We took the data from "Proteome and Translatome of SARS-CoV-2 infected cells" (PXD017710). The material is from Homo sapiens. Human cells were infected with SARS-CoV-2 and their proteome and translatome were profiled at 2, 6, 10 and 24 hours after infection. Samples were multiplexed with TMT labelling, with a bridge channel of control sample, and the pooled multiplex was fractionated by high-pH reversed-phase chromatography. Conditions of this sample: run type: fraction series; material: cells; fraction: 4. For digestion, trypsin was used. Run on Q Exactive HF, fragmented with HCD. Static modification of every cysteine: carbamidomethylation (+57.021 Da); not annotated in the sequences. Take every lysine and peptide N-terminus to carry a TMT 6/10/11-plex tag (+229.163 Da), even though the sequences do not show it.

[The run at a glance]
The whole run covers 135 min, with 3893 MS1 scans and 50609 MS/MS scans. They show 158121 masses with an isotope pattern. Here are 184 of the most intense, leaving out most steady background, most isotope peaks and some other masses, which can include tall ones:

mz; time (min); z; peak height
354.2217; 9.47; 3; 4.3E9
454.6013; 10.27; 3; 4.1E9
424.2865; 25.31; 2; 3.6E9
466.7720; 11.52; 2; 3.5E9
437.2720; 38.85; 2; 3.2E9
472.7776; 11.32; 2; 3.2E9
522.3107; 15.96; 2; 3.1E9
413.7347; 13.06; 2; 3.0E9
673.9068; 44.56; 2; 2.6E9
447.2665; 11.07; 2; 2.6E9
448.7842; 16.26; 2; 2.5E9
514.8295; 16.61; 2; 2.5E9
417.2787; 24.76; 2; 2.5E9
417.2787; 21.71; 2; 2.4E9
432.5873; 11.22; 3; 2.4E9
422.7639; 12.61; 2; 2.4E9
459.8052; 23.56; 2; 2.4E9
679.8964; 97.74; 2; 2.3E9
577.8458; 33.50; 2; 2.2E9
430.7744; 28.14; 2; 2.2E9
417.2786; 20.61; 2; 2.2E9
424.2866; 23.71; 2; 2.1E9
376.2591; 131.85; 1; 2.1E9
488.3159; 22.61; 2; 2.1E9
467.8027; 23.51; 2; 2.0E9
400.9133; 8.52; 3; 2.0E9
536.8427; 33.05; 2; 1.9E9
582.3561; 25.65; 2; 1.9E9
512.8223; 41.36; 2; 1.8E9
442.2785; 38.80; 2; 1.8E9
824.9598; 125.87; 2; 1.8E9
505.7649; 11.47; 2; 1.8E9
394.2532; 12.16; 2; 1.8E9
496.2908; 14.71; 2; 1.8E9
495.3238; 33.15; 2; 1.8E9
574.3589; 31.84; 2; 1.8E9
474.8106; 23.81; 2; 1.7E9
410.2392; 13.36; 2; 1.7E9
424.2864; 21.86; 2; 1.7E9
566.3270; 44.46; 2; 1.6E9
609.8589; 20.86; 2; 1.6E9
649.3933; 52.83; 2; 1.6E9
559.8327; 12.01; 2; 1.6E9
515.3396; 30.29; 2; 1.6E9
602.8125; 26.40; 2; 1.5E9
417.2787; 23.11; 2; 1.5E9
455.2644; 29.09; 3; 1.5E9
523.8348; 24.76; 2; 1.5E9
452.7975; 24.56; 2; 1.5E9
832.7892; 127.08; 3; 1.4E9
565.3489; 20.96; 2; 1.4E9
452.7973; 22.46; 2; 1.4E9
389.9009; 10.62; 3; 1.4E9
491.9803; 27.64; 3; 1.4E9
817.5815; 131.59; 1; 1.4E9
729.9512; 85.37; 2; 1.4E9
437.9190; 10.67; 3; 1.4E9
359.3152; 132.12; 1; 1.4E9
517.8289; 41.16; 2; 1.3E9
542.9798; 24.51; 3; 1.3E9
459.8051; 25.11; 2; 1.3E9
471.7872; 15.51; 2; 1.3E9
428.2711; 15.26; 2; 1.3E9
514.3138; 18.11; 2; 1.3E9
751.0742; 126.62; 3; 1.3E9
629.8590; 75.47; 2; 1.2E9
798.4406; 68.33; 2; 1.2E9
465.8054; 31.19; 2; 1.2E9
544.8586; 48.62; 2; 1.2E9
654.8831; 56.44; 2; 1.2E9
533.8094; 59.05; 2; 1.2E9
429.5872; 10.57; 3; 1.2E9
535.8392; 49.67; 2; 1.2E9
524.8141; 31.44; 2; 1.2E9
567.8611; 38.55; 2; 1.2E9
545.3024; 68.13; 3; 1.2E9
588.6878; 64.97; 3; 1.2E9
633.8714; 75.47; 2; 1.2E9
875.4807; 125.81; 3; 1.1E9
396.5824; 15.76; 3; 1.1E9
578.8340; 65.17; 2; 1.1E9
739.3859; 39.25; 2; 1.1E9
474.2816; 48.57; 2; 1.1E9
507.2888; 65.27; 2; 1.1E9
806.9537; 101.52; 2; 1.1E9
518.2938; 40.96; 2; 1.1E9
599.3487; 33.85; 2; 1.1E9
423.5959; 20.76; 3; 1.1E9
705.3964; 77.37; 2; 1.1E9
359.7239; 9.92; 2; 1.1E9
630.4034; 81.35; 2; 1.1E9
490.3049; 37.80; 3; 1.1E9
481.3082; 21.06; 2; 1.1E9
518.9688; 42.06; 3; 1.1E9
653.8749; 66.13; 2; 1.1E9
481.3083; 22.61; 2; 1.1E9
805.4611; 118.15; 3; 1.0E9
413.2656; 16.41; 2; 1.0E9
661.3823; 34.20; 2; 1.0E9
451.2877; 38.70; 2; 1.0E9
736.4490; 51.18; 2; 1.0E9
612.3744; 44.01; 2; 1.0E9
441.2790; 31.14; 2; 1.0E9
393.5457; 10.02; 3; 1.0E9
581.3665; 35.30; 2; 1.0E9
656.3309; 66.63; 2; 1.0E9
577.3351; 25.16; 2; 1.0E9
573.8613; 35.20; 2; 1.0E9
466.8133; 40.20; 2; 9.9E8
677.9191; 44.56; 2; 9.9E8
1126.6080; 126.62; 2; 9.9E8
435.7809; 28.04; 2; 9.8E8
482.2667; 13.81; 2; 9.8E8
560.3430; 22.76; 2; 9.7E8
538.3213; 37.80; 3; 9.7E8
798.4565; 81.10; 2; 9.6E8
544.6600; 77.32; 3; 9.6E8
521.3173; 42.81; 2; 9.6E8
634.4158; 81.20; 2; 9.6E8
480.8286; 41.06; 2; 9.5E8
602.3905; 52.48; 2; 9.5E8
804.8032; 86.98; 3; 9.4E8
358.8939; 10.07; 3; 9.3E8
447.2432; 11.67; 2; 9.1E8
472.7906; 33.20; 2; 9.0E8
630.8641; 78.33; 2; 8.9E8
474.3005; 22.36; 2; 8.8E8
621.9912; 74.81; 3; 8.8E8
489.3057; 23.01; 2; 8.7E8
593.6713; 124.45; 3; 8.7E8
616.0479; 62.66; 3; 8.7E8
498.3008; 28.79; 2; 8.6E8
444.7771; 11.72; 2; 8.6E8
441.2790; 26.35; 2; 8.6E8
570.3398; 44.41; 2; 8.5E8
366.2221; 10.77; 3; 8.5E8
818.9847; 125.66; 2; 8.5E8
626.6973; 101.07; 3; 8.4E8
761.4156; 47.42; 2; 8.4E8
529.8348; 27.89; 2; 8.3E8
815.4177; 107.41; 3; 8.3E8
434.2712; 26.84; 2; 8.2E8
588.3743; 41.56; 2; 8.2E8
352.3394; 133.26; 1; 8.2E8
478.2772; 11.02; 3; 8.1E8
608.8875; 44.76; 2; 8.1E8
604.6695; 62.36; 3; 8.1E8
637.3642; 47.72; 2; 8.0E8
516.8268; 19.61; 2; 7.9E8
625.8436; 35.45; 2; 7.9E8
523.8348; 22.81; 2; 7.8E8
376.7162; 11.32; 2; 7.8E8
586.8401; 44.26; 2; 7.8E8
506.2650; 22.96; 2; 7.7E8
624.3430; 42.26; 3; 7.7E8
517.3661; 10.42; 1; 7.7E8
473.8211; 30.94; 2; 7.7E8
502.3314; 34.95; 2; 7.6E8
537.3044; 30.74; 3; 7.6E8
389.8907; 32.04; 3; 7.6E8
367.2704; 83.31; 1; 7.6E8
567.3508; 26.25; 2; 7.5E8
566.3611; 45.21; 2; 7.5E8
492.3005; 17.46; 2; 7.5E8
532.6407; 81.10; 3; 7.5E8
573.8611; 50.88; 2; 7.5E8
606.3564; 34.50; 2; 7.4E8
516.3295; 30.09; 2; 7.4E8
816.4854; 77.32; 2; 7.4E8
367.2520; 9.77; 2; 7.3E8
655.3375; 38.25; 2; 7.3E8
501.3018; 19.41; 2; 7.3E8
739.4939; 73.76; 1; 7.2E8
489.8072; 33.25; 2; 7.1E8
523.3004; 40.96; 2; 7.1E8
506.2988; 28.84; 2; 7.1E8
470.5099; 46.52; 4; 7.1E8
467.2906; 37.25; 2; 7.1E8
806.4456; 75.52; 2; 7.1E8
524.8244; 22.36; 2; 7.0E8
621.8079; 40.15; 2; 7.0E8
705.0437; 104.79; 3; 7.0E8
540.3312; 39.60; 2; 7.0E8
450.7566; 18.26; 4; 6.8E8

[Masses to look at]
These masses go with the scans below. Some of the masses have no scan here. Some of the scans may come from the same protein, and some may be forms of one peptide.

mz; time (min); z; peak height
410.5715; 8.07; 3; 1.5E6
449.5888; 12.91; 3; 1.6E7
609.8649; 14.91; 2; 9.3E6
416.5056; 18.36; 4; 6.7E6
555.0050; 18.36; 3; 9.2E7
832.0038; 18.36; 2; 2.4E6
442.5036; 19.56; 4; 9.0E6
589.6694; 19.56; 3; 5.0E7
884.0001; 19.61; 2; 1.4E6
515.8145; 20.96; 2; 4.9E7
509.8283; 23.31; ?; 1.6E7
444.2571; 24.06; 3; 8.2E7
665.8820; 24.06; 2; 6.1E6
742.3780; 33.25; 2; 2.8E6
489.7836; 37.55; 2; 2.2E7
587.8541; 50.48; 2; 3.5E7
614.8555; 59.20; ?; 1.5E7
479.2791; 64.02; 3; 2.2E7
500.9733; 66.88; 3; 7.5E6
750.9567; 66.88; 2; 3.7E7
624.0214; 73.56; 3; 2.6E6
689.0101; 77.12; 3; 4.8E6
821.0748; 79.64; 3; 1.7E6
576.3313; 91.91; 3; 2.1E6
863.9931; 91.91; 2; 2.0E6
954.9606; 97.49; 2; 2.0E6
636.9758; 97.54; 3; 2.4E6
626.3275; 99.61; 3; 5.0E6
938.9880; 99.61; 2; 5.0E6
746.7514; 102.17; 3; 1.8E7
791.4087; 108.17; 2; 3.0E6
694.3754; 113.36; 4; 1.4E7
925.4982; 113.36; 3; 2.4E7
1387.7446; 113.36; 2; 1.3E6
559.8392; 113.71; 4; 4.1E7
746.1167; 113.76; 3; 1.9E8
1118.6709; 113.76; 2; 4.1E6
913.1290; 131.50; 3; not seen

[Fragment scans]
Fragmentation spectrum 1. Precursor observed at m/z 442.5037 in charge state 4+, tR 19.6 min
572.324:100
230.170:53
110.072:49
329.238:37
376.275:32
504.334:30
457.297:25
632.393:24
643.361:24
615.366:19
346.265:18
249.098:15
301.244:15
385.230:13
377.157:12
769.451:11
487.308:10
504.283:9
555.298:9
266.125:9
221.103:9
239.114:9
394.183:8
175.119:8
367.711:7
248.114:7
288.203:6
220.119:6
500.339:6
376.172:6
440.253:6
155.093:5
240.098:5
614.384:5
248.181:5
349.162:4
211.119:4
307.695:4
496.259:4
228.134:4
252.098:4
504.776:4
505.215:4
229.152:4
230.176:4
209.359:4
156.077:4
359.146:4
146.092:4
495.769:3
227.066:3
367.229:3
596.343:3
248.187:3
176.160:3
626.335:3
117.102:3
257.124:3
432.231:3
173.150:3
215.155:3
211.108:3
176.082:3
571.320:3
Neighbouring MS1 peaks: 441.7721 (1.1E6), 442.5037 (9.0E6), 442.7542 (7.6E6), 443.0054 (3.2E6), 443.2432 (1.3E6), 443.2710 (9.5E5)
Fragment annotation: [(376.28, "y1"), (504.33, "y2"), (632.39, "y3"), (769.45, "y4"), (385.23, "y4 2+"), (329.24, "b1"), (457.30, "b2"), (572.32, "b3"), (643.36, "b4"), (487.31, "y2-NH3"), (614.38, "y3-H2O"), (615.37, "y3-NH3"), (504.78, "y6-NH3 2+"), (555.30, "b3-NH3"), (626.34, "b4-NH3"), (301.24, "a1"), (228.13, "internal-VQ"), (257.12, "internal-QQ"), (266.13, "internal-QH"), (394.18, "internal-QQH"), (110.07, "imm. H"), (230.17, "whole tag")]
Ranking: {"VQDAVQQHQQK": "99%"}

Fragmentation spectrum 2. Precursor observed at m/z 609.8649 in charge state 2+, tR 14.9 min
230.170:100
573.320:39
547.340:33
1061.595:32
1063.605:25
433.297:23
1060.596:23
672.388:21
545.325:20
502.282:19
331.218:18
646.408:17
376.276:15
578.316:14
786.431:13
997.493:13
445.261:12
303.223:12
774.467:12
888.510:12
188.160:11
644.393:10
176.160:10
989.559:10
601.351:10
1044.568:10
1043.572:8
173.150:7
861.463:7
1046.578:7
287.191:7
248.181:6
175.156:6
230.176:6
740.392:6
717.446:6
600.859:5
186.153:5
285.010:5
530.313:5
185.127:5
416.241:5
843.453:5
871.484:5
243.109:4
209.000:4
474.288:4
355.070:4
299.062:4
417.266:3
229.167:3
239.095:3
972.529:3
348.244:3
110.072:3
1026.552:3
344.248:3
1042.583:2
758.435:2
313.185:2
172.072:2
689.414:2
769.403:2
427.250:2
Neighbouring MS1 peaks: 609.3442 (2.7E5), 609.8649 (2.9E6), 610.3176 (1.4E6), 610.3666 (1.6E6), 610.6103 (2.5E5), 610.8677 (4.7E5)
Fragment annotation: [(376.28, "y1"), (433.30, "y2"), (547.34, "y3"), (646.41, "y4"), (717.45, "y5"), (774.47, "y6"), (888.51, "y7"), (331.22, "b1"), (445.26, "b2"), (502.28, "b3"), (573.32, "b4"), (672.39, "b5"), (786.43, "b6"), (843.45, "b7"), (530.31, "y3-NH3"), (871.48, "y7-NH3"), (427.25, "b2-H2O"), (769.40, "b6-NH3"), (303.22, "a1"), (417.27, "a2"), (474.29, "a3"), (545.33, "a4"), (644.39, "a5"), (758.44, "a6"), (600.86, "p-H2O 2+"), (601.35, "p-NH3 2+"), (172.07, "internal-NG"), (243.11, "internal-NGA"), (230.17, "whole tag")]
Ranking: {"TNGAVNGK": "99%"}

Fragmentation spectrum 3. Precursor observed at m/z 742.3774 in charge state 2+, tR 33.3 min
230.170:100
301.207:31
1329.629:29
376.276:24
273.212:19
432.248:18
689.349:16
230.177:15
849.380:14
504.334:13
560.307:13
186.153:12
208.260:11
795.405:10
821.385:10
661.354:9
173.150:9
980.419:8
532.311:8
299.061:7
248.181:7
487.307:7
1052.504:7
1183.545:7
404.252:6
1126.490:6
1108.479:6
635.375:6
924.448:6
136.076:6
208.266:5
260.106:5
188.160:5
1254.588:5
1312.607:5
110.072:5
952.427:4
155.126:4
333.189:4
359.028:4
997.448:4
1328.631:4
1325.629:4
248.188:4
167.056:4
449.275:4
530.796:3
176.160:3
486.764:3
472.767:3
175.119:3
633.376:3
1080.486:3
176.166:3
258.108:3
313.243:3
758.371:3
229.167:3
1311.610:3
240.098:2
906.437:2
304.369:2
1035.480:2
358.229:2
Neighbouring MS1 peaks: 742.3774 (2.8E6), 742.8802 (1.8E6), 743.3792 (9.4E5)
Fragment annotation: [(376.28, "y1"), (504.33, "y2"), (635.38, "y3"), (795.41, "y4"), (924.45, "y5"), (1052.50, "y6"), (1183.55, "y7"), (301.21, "b1"), (432.25, "b2"), (560.31, "b3"), (689.35, "b4"), (849.38, "b5"), (980.42, "b6"), (1108.48, "b7"), (487.31, "y2-NH3"), (906.44, "y5-H2O"), (1035.48, "y6-NH3"), (273.21, "a1"), (404.25, "a2"), (532.31, "a3"), (661.35, "a4"), (821.39, "a5"), (952.43, "a6"), (1080.49, "a7"), (240.10, "internal-QE-H2O"), (258.11, "internal-QE"), (260.11, "internal-MQ"), (230.17, "whole tag")]
Ranking: {"AMQECMQK": "99%"}

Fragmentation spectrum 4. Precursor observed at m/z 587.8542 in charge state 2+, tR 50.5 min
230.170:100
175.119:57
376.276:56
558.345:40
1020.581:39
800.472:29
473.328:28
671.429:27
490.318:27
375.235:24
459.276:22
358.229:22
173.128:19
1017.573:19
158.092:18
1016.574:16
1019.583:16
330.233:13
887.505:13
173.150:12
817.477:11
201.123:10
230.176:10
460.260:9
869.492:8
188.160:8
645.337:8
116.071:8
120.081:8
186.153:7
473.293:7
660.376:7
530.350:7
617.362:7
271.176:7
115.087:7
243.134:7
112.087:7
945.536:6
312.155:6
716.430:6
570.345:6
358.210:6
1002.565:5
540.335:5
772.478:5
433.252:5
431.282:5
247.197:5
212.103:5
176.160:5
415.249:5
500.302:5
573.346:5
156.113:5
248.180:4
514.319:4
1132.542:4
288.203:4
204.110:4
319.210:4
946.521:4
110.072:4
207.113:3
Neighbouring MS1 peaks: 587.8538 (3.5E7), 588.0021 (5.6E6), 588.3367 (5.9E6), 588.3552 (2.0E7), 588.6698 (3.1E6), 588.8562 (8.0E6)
Fragment annotation: [(175.12, "y1"), (288.20, "y2"), (375.24, "y3"), (617.36, "y5"), (716.43, "y6"), (817.48, "y7"), (358.23, "b1"), (459.28, "b2"), (558.35, "b3"), (671.43, "b4"), (800.47, "b5"), (887.51, "b6"), (158.09, "y1-NH3"), (271.18, "y2-NH3"), (358.21, "y3-NH3"), (540.34, "b3-H2O"), (869.49, "b6-H2O"), (330.23, "a1"), (431.28, "a2"), (530.35, "a3"), (772.48, "a5"), (112.09, "imm. R-NH3"), (230.17, "whole tag")]
Ranking: {"QTVLESIR": "99%"}

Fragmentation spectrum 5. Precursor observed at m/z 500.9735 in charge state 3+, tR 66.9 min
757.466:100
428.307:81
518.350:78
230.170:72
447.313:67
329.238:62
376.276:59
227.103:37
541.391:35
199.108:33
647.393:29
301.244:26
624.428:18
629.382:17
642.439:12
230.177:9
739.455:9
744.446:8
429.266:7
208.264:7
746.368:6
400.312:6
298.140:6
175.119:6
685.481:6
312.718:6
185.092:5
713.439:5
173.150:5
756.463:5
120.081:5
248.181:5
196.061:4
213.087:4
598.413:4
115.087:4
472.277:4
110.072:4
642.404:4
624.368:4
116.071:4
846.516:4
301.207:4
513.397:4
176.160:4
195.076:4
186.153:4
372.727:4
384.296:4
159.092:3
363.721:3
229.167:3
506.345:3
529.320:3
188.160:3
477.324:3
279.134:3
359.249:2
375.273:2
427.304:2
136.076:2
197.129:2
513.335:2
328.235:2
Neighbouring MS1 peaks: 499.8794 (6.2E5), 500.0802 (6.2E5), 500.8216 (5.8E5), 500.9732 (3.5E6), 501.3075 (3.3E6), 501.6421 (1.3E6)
Fragment annotation: [(376.28, "y1"), (447.31, "y2"), (518.35, "y3"), (647.39, "y4"), (744.45, "y5"), (372.73, "y5 2+"), (329.24, "b1"), (428.31, "b2"), (541.39, "b3"), (642.44, "b4"), (757.47, "b5"), (359.25, "y1-NH3"), (629.38, "y4-H2O"), (363.72, "y5-H2O 2+"), (624.43, "b4-H2O"), (739.46, "b5-H2O"), (301.24, "a1"), (400.31, "a2"), (513.40, "a3"), (185.09, "internal-DP-CO"), (199.11, "internal-PE-CO"), (213.09, "internal-DP"), (227.10, "internal-PE"), (298.14, "internal-PEA"), (230.17, "whole tag")]
Ranking: {"VVLTDPEAAK": "99%"}

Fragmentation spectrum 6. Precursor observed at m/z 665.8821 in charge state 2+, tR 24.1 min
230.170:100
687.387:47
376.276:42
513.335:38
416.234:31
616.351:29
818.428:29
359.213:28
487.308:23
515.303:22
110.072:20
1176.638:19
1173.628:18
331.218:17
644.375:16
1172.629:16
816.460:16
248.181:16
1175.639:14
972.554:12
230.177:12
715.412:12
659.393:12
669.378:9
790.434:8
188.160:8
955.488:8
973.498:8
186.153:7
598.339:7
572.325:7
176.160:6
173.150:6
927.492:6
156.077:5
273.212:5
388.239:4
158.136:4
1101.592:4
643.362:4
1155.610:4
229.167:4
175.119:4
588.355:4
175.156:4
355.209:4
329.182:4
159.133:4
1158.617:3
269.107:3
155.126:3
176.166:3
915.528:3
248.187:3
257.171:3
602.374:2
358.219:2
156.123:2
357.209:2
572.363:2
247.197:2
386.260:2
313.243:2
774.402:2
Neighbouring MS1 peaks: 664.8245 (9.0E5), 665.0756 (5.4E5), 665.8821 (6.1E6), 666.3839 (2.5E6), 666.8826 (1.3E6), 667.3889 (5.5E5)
Fragment annotation: [(376.28, "y1"), (513.34, "y2"), (644.38, "y3"), (715.41, "y4"), (816.46, "y5"), (915.53, "y6"), (972.55, "y7"), (359.21, "b1"), (416.23, "b2"), (515.30, "b3"), (616.35, "b4"), (687.39, "b5"), (818.43, "b6"), (955.49, "b7"), (598.34, "b4-H2O"), (669.38, "b5-H2O"), (331.22, "a1"), (388.24, "a2"), (487.31, "a3"), (588.36, "a4"), (659.39, "a5"), (790.43, "a6"), (927.49, "a7"), (269.11, "internal-MH"), (329.18, "internal-GVTA"), (110.07, "imm. H"), (230.17, "whole tag")]
Ranking: {"EGVTAMHK": "99%"}

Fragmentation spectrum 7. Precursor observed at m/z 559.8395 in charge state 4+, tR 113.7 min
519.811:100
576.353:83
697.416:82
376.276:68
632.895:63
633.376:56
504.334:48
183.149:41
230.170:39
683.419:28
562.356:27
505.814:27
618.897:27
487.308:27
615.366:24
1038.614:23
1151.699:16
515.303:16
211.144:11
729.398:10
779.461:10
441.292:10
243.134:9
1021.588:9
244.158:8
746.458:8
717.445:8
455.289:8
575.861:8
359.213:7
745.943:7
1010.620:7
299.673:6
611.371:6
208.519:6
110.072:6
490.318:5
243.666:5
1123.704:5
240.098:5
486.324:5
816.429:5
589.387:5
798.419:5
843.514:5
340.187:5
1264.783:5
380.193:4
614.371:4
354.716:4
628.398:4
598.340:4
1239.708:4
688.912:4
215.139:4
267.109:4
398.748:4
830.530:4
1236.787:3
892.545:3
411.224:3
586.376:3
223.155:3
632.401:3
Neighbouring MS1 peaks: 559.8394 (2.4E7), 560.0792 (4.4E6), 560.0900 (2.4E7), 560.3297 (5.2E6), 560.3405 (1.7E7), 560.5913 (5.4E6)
Fragment annotation: [(376.28, "y1"), (504.33, "y2"), (633.38, "y3"), (746.46, "y4"), (843.51, "y5"), (359.21, "b1"), (628.40, "b3"), (398.75, "b5 2+"), (455.29, "b6 2+"), (1038.61, "b7"), (519.81, "b7 2+"), (1151.70, "b8"), (576.35, "b8 2+"), (1264.78, "b9"), (632.90, "b9 2+"), (697.42, "b10 2+"), (745.94, "b11 2+"), (486.32, "y2-H2O"), (487.31, "y2-NH3"), (244.16, "y2-NH3 2+"), (615.37, "y3-H2O"), (611.37, "b3-NH3"), (354.72, "b4-NH3 2+"), (779.46, "b5-NH3"), (892.55, "b6-NH3"), (1021.59, "b7-NH3"), (1010.62, "a7"), (1123.70, "a8"), (1236.79, "a9"), (183.15, "internal-PI-CO"), (211.14, "internal-PI"), (215.14, "internal-LE-CO"), (243.13, "internal-LE"), (340.19, "internal-LEP"), (411.22, "internal-PALE"), (230.17, "whole tag")]
Ranking: {"EIRPALELLEPIEQK": "99%"}
Another precursor seems to contribute: GLDVDSLVIEHIQVNK/4 at m/z 560.08, with y2 490.32, b3 515.30, y3 589.39, b4 614.37, y4 717.45, b5 729.40, b6 816.43, y5 830.53

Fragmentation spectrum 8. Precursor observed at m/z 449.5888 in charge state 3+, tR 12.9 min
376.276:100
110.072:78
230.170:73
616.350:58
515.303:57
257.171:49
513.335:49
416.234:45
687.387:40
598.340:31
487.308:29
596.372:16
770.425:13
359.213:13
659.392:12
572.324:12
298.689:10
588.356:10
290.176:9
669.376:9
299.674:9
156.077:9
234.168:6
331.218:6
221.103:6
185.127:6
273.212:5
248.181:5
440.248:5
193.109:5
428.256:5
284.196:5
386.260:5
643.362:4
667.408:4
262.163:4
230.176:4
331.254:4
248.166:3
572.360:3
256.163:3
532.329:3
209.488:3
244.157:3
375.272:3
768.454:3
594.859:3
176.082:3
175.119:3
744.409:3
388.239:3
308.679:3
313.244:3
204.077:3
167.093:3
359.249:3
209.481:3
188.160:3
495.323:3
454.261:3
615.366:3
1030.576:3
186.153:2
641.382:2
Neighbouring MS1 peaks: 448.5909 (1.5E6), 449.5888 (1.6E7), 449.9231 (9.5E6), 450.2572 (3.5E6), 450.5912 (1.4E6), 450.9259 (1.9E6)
Against scan 6, this peptide measures about 15.99 Da heavier. The peaks in common include that scan's b1, b2, b3, b4, b5, y1 and y2.
Fragment annotation: [(376.28, "y1"), (513.34, "y2"), (257.17, "y2 2+"), (359.21, "b1"), (416.23, "b2"), (515.30, "b3"), (616.35, "b4"), (687.39, "b5"), (359.25, "y1-NH3"), (495.32, "y2-H2O"), (596.37, "y3-CH4SO"), (667.41, "y4-CH4SO"), (768.45, "y5-CH4SO"), (598.34, "b4-H2O"), (669.38, "b5-H2O"), (770.43, "b6-CH4SO"), (331.22, "a1"), (388.24, "a2"), (487.31, "a3"), (588.36, "a4"), (659.39, "a5"), (428.26, "p-CH4SO 3+"), (110.07, "imm. H"), (230.17, "whole tag")]
Ranking: {"EGVTAM[+15.9949]HK": "99%"}

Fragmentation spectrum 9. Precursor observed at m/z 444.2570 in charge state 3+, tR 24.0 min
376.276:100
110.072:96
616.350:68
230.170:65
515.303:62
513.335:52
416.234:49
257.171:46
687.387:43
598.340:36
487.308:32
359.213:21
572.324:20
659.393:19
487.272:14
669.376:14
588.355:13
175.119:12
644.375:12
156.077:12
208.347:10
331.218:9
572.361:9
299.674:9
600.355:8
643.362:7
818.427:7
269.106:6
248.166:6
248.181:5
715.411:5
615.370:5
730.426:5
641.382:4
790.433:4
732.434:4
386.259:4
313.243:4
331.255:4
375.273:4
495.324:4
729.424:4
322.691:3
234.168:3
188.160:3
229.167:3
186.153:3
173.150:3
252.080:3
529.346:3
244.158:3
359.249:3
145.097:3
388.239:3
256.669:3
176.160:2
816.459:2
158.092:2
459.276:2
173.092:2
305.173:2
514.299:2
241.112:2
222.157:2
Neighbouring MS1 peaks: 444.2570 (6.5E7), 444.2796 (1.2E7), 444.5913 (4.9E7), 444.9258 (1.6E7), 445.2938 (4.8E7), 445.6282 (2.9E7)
Same neutral mass as scan 6, at another charge and at about the same time. Shared peaks include scan 6's b4, b5, b6, y1, y2, y3, y4 and y5.
Fragment annotation: [(376.28, "y1"), (513.34, "y2"), (257.17, "y2 2+"), (644.38, "y3"), (322.69, "y3 2+"), (715.41, "y4"), (816.46, "y5"), (359.21, "b1"), (416.23, "b2"), (515.30, "b3"), (616.35, "b4"), (687.39, "b5"), (818.43, "b6"), (359.25, "y1-NH3"), (495.32, "y2-H2O"), (598.34, "b4-H2O"), (669.38, "b5-H2O"), (331.22, "a1"), (388.24, "a2"), (487.31, "a3"), (588.36, "a4"), (659.39, "a5"), (790.43, "a6"), (145.10, "internal-TA-CO"), (173.09, "internal-TA"), (241.11, "internal-MH-CO"), (269.11, "internal-MH"), (110.07, "imm. H"), (230.17, "whole tag")]
Ranking: {"EGVTAMHK": "99%"}

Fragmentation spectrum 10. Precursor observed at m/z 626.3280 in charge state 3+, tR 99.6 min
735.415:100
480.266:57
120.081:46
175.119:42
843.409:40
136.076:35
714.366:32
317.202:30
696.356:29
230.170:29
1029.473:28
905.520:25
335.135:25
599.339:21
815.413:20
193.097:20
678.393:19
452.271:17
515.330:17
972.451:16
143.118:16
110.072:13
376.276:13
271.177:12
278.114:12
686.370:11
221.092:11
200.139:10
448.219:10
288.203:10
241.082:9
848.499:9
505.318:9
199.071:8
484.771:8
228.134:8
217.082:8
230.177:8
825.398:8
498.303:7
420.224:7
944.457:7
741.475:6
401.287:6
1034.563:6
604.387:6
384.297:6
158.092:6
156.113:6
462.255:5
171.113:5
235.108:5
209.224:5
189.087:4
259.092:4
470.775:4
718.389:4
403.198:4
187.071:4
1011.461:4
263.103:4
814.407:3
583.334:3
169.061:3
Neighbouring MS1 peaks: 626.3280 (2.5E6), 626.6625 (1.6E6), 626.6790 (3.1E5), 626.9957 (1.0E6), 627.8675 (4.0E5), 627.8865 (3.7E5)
Fragment annotation: [(175.12, "y1"), (288.20, "y2"), (401.29, "y3"), (515.33, "y4"), (678.39, "y5"), (735.42, "y6"), (848.50, "y7"), (905.52, "y8"), (1034.56, "y9"), (317.20, "b1"), (480.27, "b2"), (714.37, "b4"), (843.41, "b5"), (972.45, "b6"), (1029.47, "b7"), (158.09, "y1-NH3"), (271.18, "y2-NH3"), (498.30, "y4-NH3"), (718.39, "y6-NH3"), (462.26, "b2-H2O"), (696.36, "b4-H2O"), (825.40, "b5-H2O"), (1011.46, "b7-H2O"), (452.27, "a2"), (599.34, "a3"), (686.37, "a4"), (815.41, "a5"), (944.46, "a6"), (143.12, "internal-GI-CO"), (169.06, "internal-EG-H2O"), (171.11, "internal-GI"), (187.07, "internal-EG"), (189.09, "internal-SE-CO"), (193.10, "internal-GY-CO"), (199.07, "internal-SE-H2O"), (200.14, "internal-NI-CO"), (217.08, "internal-SE"), (221.09, "internal-GY"), (228.13, "internal-NI"), (235.11, "internal-FS"), (241.08, "internal-EE-H2O"), (259.09, "internal-EE"), (278.11, "internal-YN"), (335.14, "internal-GYN"), (448.22, "internal-IGYN"), (120.08, "imm. F"), (136.08, "imm. Y"), (230.17, "whole tag")]
Ranking: {"SYFSEEGIGYNIIR": "99%"}

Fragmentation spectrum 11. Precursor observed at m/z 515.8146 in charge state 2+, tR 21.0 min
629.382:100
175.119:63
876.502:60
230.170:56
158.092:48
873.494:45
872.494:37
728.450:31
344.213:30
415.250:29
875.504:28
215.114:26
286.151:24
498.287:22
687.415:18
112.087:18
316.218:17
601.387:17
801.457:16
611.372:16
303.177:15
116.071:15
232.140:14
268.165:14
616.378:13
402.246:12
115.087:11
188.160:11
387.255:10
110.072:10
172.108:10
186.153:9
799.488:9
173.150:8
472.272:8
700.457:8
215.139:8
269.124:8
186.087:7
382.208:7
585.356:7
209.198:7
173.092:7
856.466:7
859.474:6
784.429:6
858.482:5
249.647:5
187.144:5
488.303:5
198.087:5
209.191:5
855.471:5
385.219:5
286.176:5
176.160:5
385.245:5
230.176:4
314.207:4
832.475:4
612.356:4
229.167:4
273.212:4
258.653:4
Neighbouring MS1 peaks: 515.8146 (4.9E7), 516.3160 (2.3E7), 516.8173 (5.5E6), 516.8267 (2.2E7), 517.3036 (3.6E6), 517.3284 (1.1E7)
Fragment annotation: [(175.12, "y1"), (232.14, "y2"), (303.18, "y3"), (402.25, "y4"), (616.38, "y6"), (687.42, "y7"), (344.21, "b1"), (415.25, "b2"), (629.38, "b4"), (728.45, "b5"), (799.49, "b6"), (158.09, "y1-NH3"), (215.11, "y2-NH3"), (286.15, "y3-NH3"), (385.22, "y4-NH3"), (498.29, "b3-H2O"), (611.37, "b4-H2O"), (612.36, "b4-NH3"), (316.22, "a1"), (387.26, "a2"), (488.30, "a3"), (601.39, "a4"), (700.46, "a5"), (173.09, "internal-AT"), (187.14, "internal-TL-CO"), (215.14, "internal-TL"), (268.17, "internal-ATL-H2O"), (286.18, "internal-ATL"), (314.21, "internal-TLV"), (385.25, "internal-ATLV"), (112.09, "imm. R-NH3"), (230.17, "whole tag")]
Ranking: {"NATLVAGR": "99%"}

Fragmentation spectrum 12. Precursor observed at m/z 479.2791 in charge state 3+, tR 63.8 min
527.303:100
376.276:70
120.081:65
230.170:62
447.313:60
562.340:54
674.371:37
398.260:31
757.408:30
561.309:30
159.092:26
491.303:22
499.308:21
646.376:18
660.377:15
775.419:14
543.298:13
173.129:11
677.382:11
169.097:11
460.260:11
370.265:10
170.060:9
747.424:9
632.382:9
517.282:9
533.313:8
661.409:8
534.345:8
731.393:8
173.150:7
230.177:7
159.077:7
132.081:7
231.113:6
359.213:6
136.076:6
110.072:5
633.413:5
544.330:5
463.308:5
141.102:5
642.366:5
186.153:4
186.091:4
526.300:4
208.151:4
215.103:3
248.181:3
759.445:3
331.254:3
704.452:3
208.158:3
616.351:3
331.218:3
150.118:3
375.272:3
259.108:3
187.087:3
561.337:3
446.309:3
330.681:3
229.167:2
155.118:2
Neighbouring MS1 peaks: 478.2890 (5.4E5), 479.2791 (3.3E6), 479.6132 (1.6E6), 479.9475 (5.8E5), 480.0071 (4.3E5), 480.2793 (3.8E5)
Fragment annotation: [(376.28, "y1"), (491.30, "y2"), (677.38, "y3"), (359.21, "b1"), (460.26, "b2"), (561.31, "b3"), (660.38, "b4"), (759.45, "b5"), (330.68, "y3-NH3 2+"), (543.30, "b3-H2O"), (642.37, "b4-H2O"), (331.22, "a1"), (533.31, "a3"), (632.38, "a4"), (159.09, "imm. W"), (230.17, "whole tag")]
Ranking: {"ETTVVWDK": "98%"}
Another precursor seems to contribute: PAEFTVDAK/3 at m/z 479.28, with b2 398.26, y2 447.31, b3 527.30, y3 562.34, y4 661.41, b4 674.37, b5 775.42

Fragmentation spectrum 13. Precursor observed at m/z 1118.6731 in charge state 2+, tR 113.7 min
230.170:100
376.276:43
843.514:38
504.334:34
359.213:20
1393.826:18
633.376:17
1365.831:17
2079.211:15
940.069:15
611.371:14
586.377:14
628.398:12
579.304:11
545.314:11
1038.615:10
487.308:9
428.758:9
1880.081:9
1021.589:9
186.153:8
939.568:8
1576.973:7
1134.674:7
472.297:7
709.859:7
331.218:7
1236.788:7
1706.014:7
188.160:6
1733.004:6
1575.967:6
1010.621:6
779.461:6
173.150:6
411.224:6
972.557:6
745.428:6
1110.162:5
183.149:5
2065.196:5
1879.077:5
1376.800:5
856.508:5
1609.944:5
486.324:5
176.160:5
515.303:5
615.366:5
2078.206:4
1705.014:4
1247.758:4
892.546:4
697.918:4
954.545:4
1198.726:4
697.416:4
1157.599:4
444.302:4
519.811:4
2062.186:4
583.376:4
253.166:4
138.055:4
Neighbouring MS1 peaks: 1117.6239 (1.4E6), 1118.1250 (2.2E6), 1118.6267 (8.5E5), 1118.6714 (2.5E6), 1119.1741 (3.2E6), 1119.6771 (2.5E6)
The same neutral mass as scan 7, at another charge and at about the same time. Recurring here: that scan's b3, b7, b7 2+, b10 2+, y1, y2, y3 and y5.
Fragment annotation: [(376.28, "y1"), (504.33, "y2"), (633.38, "y3"), (843.51, "y5"), (972.56, "y6"), (1198.73, "y8"), (939.57, "y14 2+"), (359.21, "b1"), (472.30, "b2"), (628.40, "b3"), (1038.62, "b7"), (519.81, "b7 2+"), (1393.83, "b10"), (697.42, "b10 2+"), (1733.00, "b13"), (486.32, "y2-H2O"), (487.31, "y2-NH3"), (615.37, "y3-H2O"), (954.55, "y6-H2O"), (611.37, "b3-NH3"), (779.46, "b5-NH3"), (892.55, "b6-NH3"), (1021.59, "b7-NH3"), (1134.67, "b8-NH3"), (1247.76, "b9-NH3"), (1376.80, "b10-NH3"), (331.22, "a1"), (444.30, "a2"), (1010.62, "a7"), (1365.83, "a10"), (1705.01, "a13"), (1110.16, "p-NH3 2+"), (411.22, "internal-PALE"), (230.17, "whole tag"), (697.92, "b10 2+ isotope"), (940.07, "y14 2+ isotope"), (1706.01, "a13 isotope")]
Ranking: {"EIRPALELLEPIEQK": "99%"}

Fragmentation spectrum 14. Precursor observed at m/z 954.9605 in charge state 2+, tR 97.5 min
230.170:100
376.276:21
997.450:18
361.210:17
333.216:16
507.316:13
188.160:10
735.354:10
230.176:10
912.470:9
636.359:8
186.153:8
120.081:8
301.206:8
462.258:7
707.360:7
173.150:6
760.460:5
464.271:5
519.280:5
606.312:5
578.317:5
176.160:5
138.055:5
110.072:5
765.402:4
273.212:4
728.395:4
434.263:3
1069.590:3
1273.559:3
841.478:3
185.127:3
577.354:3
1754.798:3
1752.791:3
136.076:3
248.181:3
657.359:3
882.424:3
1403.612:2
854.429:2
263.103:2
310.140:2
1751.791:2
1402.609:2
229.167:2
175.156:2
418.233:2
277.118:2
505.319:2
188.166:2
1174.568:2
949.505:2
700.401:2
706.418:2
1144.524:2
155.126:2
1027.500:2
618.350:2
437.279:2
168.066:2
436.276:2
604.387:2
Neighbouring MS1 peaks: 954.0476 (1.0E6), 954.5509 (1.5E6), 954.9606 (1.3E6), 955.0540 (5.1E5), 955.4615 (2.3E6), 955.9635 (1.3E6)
Fragment annotation: [(376.28, "y1"), (507.32, "y2"), (636.36, "y3"), (765.40, "y4"), (912.47, "y5"), (1027.50, "y6"), (1174.57, "y7"), (361.21, "b1"), (462.26, "b2"), (519.28, "b3"), (606.31, "b4"), (735.35, "b5"), (882.42, "b6"), (997.45, "b7"), (1144.52, "b8"), (1273.56, "b9"), (1402.61, "b10"), (618.35, "y3-H2O"), (333.22, "a1"), (434.26, "a2"), (578.32, "a4"), (707.36, "a5"), (854.43, "a6"), (120.08, "imm. F"), (230.17, "whole tag"), (1403.61, "b10 isotope")]
Ranking: {"MTGSEFDFEEMK": "99%"}

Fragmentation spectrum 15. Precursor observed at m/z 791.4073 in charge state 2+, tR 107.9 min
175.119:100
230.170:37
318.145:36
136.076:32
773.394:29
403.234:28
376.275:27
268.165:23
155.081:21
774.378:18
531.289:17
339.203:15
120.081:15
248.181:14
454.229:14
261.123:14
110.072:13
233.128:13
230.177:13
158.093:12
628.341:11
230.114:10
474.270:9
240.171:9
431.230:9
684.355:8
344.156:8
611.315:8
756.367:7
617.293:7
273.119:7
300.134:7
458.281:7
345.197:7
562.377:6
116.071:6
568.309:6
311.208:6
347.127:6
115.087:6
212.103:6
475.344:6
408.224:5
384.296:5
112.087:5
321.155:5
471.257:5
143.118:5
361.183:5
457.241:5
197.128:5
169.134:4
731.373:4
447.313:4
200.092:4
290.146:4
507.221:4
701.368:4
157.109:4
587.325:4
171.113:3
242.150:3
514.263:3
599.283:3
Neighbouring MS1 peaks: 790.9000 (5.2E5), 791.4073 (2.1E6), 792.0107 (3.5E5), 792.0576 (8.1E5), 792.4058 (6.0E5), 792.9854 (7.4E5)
Fragment annotation: none made
Ranking: none found

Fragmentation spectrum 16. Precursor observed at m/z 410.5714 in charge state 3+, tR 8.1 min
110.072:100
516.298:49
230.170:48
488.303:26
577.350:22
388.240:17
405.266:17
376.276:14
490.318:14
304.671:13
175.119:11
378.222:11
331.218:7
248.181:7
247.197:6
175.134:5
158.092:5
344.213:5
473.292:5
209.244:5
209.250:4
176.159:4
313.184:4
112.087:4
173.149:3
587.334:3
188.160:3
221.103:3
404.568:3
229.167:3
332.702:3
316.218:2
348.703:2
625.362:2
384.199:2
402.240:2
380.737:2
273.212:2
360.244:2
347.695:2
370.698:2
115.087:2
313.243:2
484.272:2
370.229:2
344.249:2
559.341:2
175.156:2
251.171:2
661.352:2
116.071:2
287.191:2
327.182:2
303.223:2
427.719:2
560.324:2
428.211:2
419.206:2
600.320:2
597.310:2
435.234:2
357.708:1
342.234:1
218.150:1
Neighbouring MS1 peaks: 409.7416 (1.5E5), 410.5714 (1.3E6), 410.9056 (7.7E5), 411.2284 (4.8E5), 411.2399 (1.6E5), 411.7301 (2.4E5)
Fragment annotation: [(376.28, "y1"), (490.32, "y2"), (577.35, "y3"), (357.71, "y4 2+"), (331.22, "b1"), (388.24, "b2"), (516.30, "b3"), (327.18, "b4 2+"), (370.70, "b5 2+"), (427.72, "b6 2+"), (473.29, "y2-NH3"), (559.34, "y3-H2O"), (560.32, "y3-NH3"), (348.70, "y4-H2O 2+"), (370.23, "b2-H2O"), (419.21, "b6-NH3 2+"), (303.22, "a1"), (360.24, "a2"), (488.30, "a3"), (404.57, "p-H2O 3+"), (110.07, "imm. H"), (230.17, "whole tag")]
Ranking: {"TGQHSNK": "99%"}

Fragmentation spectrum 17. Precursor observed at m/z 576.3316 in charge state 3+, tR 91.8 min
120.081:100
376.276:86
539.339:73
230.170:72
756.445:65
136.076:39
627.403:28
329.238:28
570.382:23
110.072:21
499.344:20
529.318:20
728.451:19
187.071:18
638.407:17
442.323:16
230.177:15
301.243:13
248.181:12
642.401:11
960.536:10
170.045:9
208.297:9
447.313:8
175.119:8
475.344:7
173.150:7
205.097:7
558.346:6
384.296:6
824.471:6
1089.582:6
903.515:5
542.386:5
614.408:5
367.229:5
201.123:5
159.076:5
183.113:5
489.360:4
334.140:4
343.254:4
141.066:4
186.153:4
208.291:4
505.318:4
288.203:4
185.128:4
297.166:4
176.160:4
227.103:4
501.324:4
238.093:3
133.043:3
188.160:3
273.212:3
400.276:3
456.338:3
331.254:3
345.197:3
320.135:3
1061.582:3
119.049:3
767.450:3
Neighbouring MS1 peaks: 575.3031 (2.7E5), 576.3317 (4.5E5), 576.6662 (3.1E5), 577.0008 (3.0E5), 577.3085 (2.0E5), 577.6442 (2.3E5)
Fragment annotation: [(376.28, "y1"), (539.34, "y2"), (638.41, "y3"), (767.45, "y4"), (824.47, "y5"), (329.24, "b1"), (442.32, "b2"), (499.34, "b3"), (570.38, "b4"), (627.40, "b5"), (756.45, "b6"), (903.52, "b7"), (960.54, "b8"), (1089.58, "b9"), (301.24, "a1"), (542.39, "a4"), (728.45, "a6"), (1061.58, "a9"), (159.08, "internal-GE-CO"), (187.07, "internal-GE"), (205.10, "internal-FG"), (334.14, "internal-GEF"), (120.08, "imm. F"), (136.08, "imm. Y"), (230.17, "whole tag")]
Ranking: {"VIGAGEFGEVYK": "99%"}

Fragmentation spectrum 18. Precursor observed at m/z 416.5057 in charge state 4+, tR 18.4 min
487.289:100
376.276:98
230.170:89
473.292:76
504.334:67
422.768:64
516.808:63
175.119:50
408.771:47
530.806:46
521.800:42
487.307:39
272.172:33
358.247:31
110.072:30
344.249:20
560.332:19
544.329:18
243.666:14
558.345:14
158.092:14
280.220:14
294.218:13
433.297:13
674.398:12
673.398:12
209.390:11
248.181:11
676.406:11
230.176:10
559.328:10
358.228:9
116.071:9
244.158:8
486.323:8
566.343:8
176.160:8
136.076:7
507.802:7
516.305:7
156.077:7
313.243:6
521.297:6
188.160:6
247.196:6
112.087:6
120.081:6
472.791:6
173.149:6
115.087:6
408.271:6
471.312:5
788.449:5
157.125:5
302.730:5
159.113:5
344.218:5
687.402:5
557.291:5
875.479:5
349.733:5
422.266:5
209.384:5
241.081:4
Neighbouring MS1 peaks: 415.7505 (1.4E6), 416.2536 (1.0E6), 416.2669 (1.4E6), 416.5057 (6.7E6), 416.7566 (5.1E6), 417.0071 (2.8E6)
Fragment annotation: [(376.28, "y1"), (504.33, "y2"), (294.22, "b1 2+"), (358.25, "b2 2+"), (422.77, "b3 2+"), (487.29, "b4 2+"), (530.81, "b5 2+"), (486.32, "y2-H2O"), (487.31, "y2-NH3"), (244.16, "y2-NH3 2+"), (349.73, "b2-NH3 2+"), (521.80, "b5-H2O 2+"), (230.17, "whole tag")]
Ranking: {"KQEESVQK": "99%"}

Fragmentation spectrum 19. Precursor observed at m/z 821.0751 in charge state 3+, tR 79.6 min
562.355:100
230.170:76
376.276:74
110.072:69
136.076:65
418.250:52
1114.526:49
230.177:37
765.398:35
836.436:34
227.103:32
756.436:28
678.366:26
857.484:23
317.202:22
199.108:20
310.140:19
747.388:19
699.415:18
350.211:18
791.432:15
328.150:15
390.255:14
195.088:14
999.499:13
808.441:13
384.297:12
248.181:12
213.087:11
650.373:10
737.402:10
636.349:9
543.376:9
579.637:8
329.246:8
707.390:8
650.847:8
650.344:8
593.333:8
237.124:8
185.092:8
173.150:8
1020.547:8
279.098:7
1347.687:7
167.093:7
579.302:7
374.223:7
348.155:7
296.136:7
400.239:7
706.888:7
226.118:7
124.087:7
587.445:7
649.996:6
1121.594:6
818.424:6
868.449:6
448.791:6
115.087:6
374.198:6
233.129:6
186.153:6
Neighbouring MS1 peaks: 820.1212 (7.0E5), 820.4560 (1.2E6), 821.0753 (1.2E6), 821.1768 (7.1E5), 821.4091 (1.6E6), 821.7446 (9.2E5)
Fragment annotation: [(376.28, "y1"), (562.36, "y2"), (699.42, "y3"), (350.21, "y3 2+"), (756.44, "y4"), (857.48, "y5"), (1020.55, "y6"), (1121.59, "y7"), (1347.69, "y9"), (317.20, "b1"), (418.25, "b2"), (678.37, "b4"), (765.40, "b5"), (836.44, "b6"), (999.50, "b7"), (1114.53, "b8"), (400.24, "b2-H2O"), (747.39, "b5-H2O"), (818.42, "b6-H2O"), (390.26, "a2"), (650.37, "a4"), (737.40, "a5"), (808.44, "a6"), (167.09, "internal-GH-CO"), (185.09, "internal-DP-CO"), (195.09, "internal-GH"), (199.11, "internal-TP"), (213.09, "internal-DP"), (227.10, "internal-PE"), (279.10, "internal-YD"), (296.14, "internal-TGH"), (310.14, "internal-PET-H2O"), (328.15, "internal-PET"), (348.16, "internal-PYS"), (110.07, "imm. H"), (136.08, "imm. Y"), (230.17, "whole tag")]
Ranking: {"STPYSAYDPETYTGHWK": "99%"}

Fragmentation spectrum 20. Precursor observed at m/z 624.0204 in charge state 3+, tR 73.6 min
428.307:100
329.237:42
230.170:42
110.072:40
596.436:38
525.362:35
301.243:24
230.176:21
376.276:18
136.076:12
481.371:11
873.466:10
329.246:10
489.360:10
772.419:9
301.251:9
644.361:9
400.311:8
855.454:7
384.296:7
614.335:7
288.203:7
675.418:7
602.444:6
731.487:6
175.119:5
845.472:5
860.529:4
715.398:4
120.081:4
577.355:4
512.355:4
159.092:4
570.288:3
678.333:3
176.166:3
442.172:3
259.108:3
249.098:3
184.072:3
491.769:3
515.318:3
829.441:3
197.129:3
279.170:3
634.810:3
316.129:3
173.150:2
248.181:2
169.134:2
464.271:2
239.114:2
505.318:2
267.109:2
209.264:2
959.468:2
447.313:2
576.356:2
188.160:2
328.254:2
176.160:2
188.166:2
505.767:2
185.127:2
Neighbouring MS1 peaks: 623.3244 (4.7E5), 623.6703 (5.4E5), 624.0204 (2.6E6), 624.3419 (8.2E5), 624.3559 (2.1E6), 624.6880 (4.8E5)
Fragment annotation: [(376.28, "y1"), (489.36, "y2"), (602.44, "y3"), (731.49, "y4"), (860.53, "y5"), (329.24, "b1"), (515.32, "b2"), (644.36, "b3"), (715.40, "b4"), (772.42, "b5"), (873.47, "b6"), (505.77, "b7 2+"), (570.29, "b8 2+"), (634.81, "b9 2+"), (855.45, "b6-H2O"), (301.24, "a1"), (845.47, "a6"), (110.07, "imm. H"), (159.09, "imm. W"), (230.17, "whole tag")]
Ranking: {"VWEAGTHEELLK": "99%"}

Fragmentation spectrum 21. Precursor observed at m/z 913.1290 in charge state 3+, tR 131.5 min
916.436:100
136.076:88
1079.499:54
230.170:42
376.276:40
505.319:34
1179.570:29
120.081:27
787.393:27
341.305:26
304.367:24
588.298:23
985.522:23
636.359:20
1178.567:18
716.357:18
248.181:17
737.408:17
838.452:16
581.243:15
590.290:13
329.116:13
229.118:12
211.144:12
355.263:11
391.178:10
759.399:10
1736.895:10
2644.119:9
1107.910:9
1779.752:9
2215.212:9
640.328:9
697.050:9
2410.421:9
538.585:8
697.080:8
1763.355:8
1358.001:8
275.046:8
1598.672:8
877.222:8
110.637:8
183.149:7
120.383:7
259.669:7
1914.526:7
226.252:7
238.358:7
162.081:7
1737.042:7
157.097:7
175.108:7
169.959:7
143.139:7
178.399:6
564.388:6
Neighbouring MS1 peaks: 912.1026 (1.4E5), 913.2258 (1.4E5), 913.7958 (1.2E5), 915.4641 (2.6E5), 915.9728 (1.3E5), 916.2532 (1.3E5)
Fragment annotation: none made
Ranking: not identified

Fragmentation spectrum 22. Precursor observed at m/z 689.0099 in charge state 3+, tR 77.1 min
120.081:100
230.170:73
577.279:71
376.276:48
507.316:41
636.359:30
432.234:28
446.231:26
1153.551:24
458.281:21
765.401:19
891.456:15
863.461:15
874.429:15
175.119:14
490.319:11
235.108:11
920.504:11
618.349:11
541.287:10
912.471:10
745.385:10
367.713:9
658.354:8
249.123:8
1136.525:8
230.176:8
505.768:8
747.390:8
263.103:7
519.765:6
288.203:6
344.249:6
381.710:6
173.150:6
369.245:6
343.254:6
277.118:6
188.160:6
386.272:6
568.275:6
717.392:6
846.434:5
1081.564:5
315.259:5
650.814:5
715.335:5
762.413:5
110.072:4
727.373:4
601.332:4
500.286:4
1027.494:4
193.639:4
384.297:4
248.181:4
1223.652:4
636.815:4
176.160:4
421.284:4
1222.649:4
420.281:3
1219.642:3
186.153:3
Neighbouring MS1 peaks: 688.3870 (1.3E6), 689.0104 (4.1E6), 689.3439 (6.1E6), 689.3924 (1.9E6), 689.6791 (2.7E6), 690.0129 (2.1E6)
Against scan 14, this peptide measures about 156.10 Da heavier. Shared peaks include that scan's y1, y2, y3, y4, y5 and y6. Moved by the same mass: scan 14's b4 to 762.41 (b5 here), b5 to 891.46 (b6 here), b7 to 1153.55 (b8 here).
Fragment annotation: [(376.28, "y1"), (507.32, "y2"), (636.36, "y3"), (765.40, "y4"), (912.47, "y5"), (1027.49, "y6"), (386.27, "b1"), (193.64, "b1 2+"), (762.41, "b5"), (381.71, "b5 2+"), (891.46, "b6"), (446.23, "b6 2+"), (519.77, "b7 2+"), (1153.55, "b8"), (577.28, "b8 2+"), (650.81, "b9 2+"), (715.34, "b10 2+"), (618.35, "y3-H2O"), (747.39, "y4-H2O"), (500.29, "b2-NH3"), (601.33, "b3-NH3"), (658.35, "b4-NH3"), (745.39, "b5-NH3"), (874.43, "b6-NH3"), (1136.53, "b8-NH3"), (568.28, "b8-H2O 2+"), (863.46, "a6"), (235.11, "internal-FD-CO"), (249.12, "internal-EF-CO"), (263.10, "internal-FD"), (277.12, "internal-EF"), (120.08, "imm. F"), (230.17, "whole tag")]
Ranking: {"RMTGSEFDFEEMK": "99%"}

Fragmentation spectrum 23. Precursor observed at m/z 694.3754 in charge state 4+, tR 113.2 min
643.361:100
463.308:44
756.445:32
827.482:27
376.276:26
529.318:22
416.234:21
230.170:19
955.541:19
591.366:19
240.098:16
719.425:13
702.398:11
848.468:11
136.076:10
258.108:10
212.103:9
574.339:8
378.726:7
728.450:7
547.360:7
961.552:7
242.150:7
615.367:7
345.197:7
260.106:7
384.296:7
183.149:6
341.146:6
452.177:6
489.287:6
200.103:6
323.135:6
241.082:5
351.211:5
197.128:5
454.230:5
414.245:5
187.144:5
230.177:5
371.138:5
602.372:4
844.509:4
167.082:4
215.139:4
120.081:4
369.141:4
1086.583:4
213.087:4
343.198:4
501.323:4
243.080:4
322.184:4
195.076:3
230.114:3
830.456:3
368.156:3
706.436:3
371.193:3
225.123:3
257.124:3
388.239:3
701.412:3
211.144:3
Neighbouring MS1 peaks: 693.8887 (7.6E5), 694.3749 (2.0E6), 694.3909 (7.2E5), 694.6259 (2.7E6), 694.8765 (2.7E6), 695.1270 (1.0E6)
Fragment annotation: [(376.28, "y1"), (463.31, "y2"), (591.37, "y3"), (719.43, "y4"), (848.47, "y5"), (961.55, "y6"), (345.20, "b1"), (416.23, "b2"), (529.32, "b3"), (643.36, "b4"), (756.45, "b5"), (827.48, "b6"), (955.54, "b7"), (1086.58, "b8"), (574.34, "y3-NH3"), (701.41, "y4-H2O"), (702.40, "y4-NH3"), (351.21, "y4-H2O 2+"), (830.46, "y5-H2O"), (388.24, "a2"), (501.32, "a3"), (615.37, "a4"), (728.45, "a5"), (187.14, "internal-TL-CO"), (197.13, "internal-TL-H2O"), (200.10, "internal-AQ"), (212.10, "internal-QT-H2O"), (215.14, "internal-TL"), (230.11, "internal-QT"), (240.10, "internal-QE-H2O"), (242.15, "internal-LQ"), (257.12, "internal-QQ"), (258.11, "internal-QE"), (260.11, "internal-QM"), (343.20, "internal-QTL"), (371.19, "internal-QLE"), (230.17, "whole tag")]
Ranking: {"DALNLAQMQEQTLQLEQQSK": "99%"}

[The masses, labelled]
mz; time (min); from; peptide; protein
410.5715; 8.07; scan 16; TGQHSNK; ATAD3A (or a close relative)
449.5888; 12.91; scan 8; EGVTAM[+15.9949]HK; ATAD3A (or a close relative)
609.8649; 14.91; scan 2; TNGAVNGK; GBA1
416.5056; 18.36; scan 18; KQEESVQK; ATAD3A (or a close relative)
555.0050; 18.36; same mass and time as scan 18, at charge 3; KQEESVQK; ATAD3A (or a close relative)
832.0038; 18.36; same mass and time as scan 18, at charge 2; KQEESVQK; ATAD3A (or a close relative)
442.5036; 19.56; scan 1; VQDAVQQHQQK; ATAD3A
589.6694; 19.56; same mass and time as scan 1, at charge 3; VQDAVQQHQQK; ATAD3A
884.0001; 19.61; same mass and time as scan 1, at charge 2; VQDAVQQHQQK; ATAD3A
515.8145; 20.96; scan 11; NATLVAGR; ATAD3A
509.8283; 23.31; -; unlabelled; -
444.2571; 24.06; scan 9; EGVTAMHK; ATAD3A (or a close relative)
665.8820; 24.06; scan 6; EGVTAMHK; ATAD3A (or a close relative)
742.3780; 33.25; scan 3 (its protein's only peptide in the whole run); AMQECMQK; CHCHD4 (or a close relative) (rests on one peptide)
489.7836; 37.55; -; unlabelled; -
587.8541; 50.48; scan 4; QTVLESIR; ATAD3A (or a close relative)
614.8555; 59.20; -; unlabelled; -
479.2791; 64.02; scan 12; ETTVVWDK; GK3 (or a close relative)
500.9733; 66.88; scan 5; VVLTDPEAAK; GBA1
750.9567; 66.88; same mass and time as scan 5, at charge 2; VVLTDPEAAK; GBA1
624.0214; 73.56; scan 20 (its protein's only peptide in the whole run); VWEAGTHEELLK; ABCB8 (rests on one peptide)
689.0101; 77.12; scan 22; RMTGSEFDFEEMK; GDI2
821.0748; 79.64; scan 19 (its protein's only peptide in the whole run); STPYSAYDPETYTGHWK; TRMT2A (rests on one peptide)
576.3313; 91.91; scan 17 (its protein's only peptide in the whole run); VIGAGEFGEVYK; EPHA2 (or a close relative) (rests on one peptide)
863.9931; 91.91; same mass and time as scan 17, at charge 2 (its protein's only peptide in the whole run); VIGAGEFGEVYK; EPHA2 (or a close relative) (rests on one peptide)
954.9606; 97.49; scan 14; MTGSEFDFEEMK; GDI2
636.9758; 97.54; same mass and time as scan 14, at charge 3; MTGSEFDFEEMK; GDI2
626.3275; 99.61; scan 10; SYFSEEGIGYNIIR; GBA1
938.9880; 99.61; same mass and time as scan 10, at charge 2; SYFSEEGIGYNIIR; GBA1
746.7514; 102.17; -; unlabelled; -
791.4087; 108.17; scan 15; unlabelled; -
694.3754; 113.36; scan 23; DALNLAQMQEQTLQLEQQSK; ATAD3A (or a close relative)
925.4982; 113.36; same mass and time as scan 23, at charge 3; DALNLAQMQEQTLQLEQQSK; ATAD3A (or a close relative)
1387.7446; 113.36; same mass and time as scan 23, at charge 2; DALNLAQMQEQTLQLEQQSK; ATAD3A (or a close relative)
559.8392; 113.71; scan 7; EIRPALELLEPIEQK; GDI2
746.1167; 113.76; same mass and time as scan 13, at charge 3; EIRPALELLEPIEQK; GDI2
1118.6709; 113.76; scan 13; EIRPALELLEPIEQK; GDI2
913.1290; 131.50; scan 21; unlabelled; -

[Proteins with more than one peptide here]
- Scans 1, 4, 6, 8, 9, 11, 16, 18 and 23: 7 peptides of ATPase family AAA domain-containing protein 3A (ATAD3A, Q9NVI7). These scans cover residues 73-92, 158-165, 220-227, 266-273, 387-394, 440-446 and 558-568 of its 586 residues. 5 of the peptides could also come from a close relative.
- Scans 2, 5 and 10: 3 peptides of Lysosomal acid glucosylceramidase (GBA1, P04062). These scans cover residues 146-159, 226-233 and 333-342 of its 536 residues.
- Scans 7, 13, 14 and 22: 3 peptides of Rab GDP dissociation inhibitor beta (GDI2, P50395). These scans cover residues 365-379 and 423-435 of its 445 residues.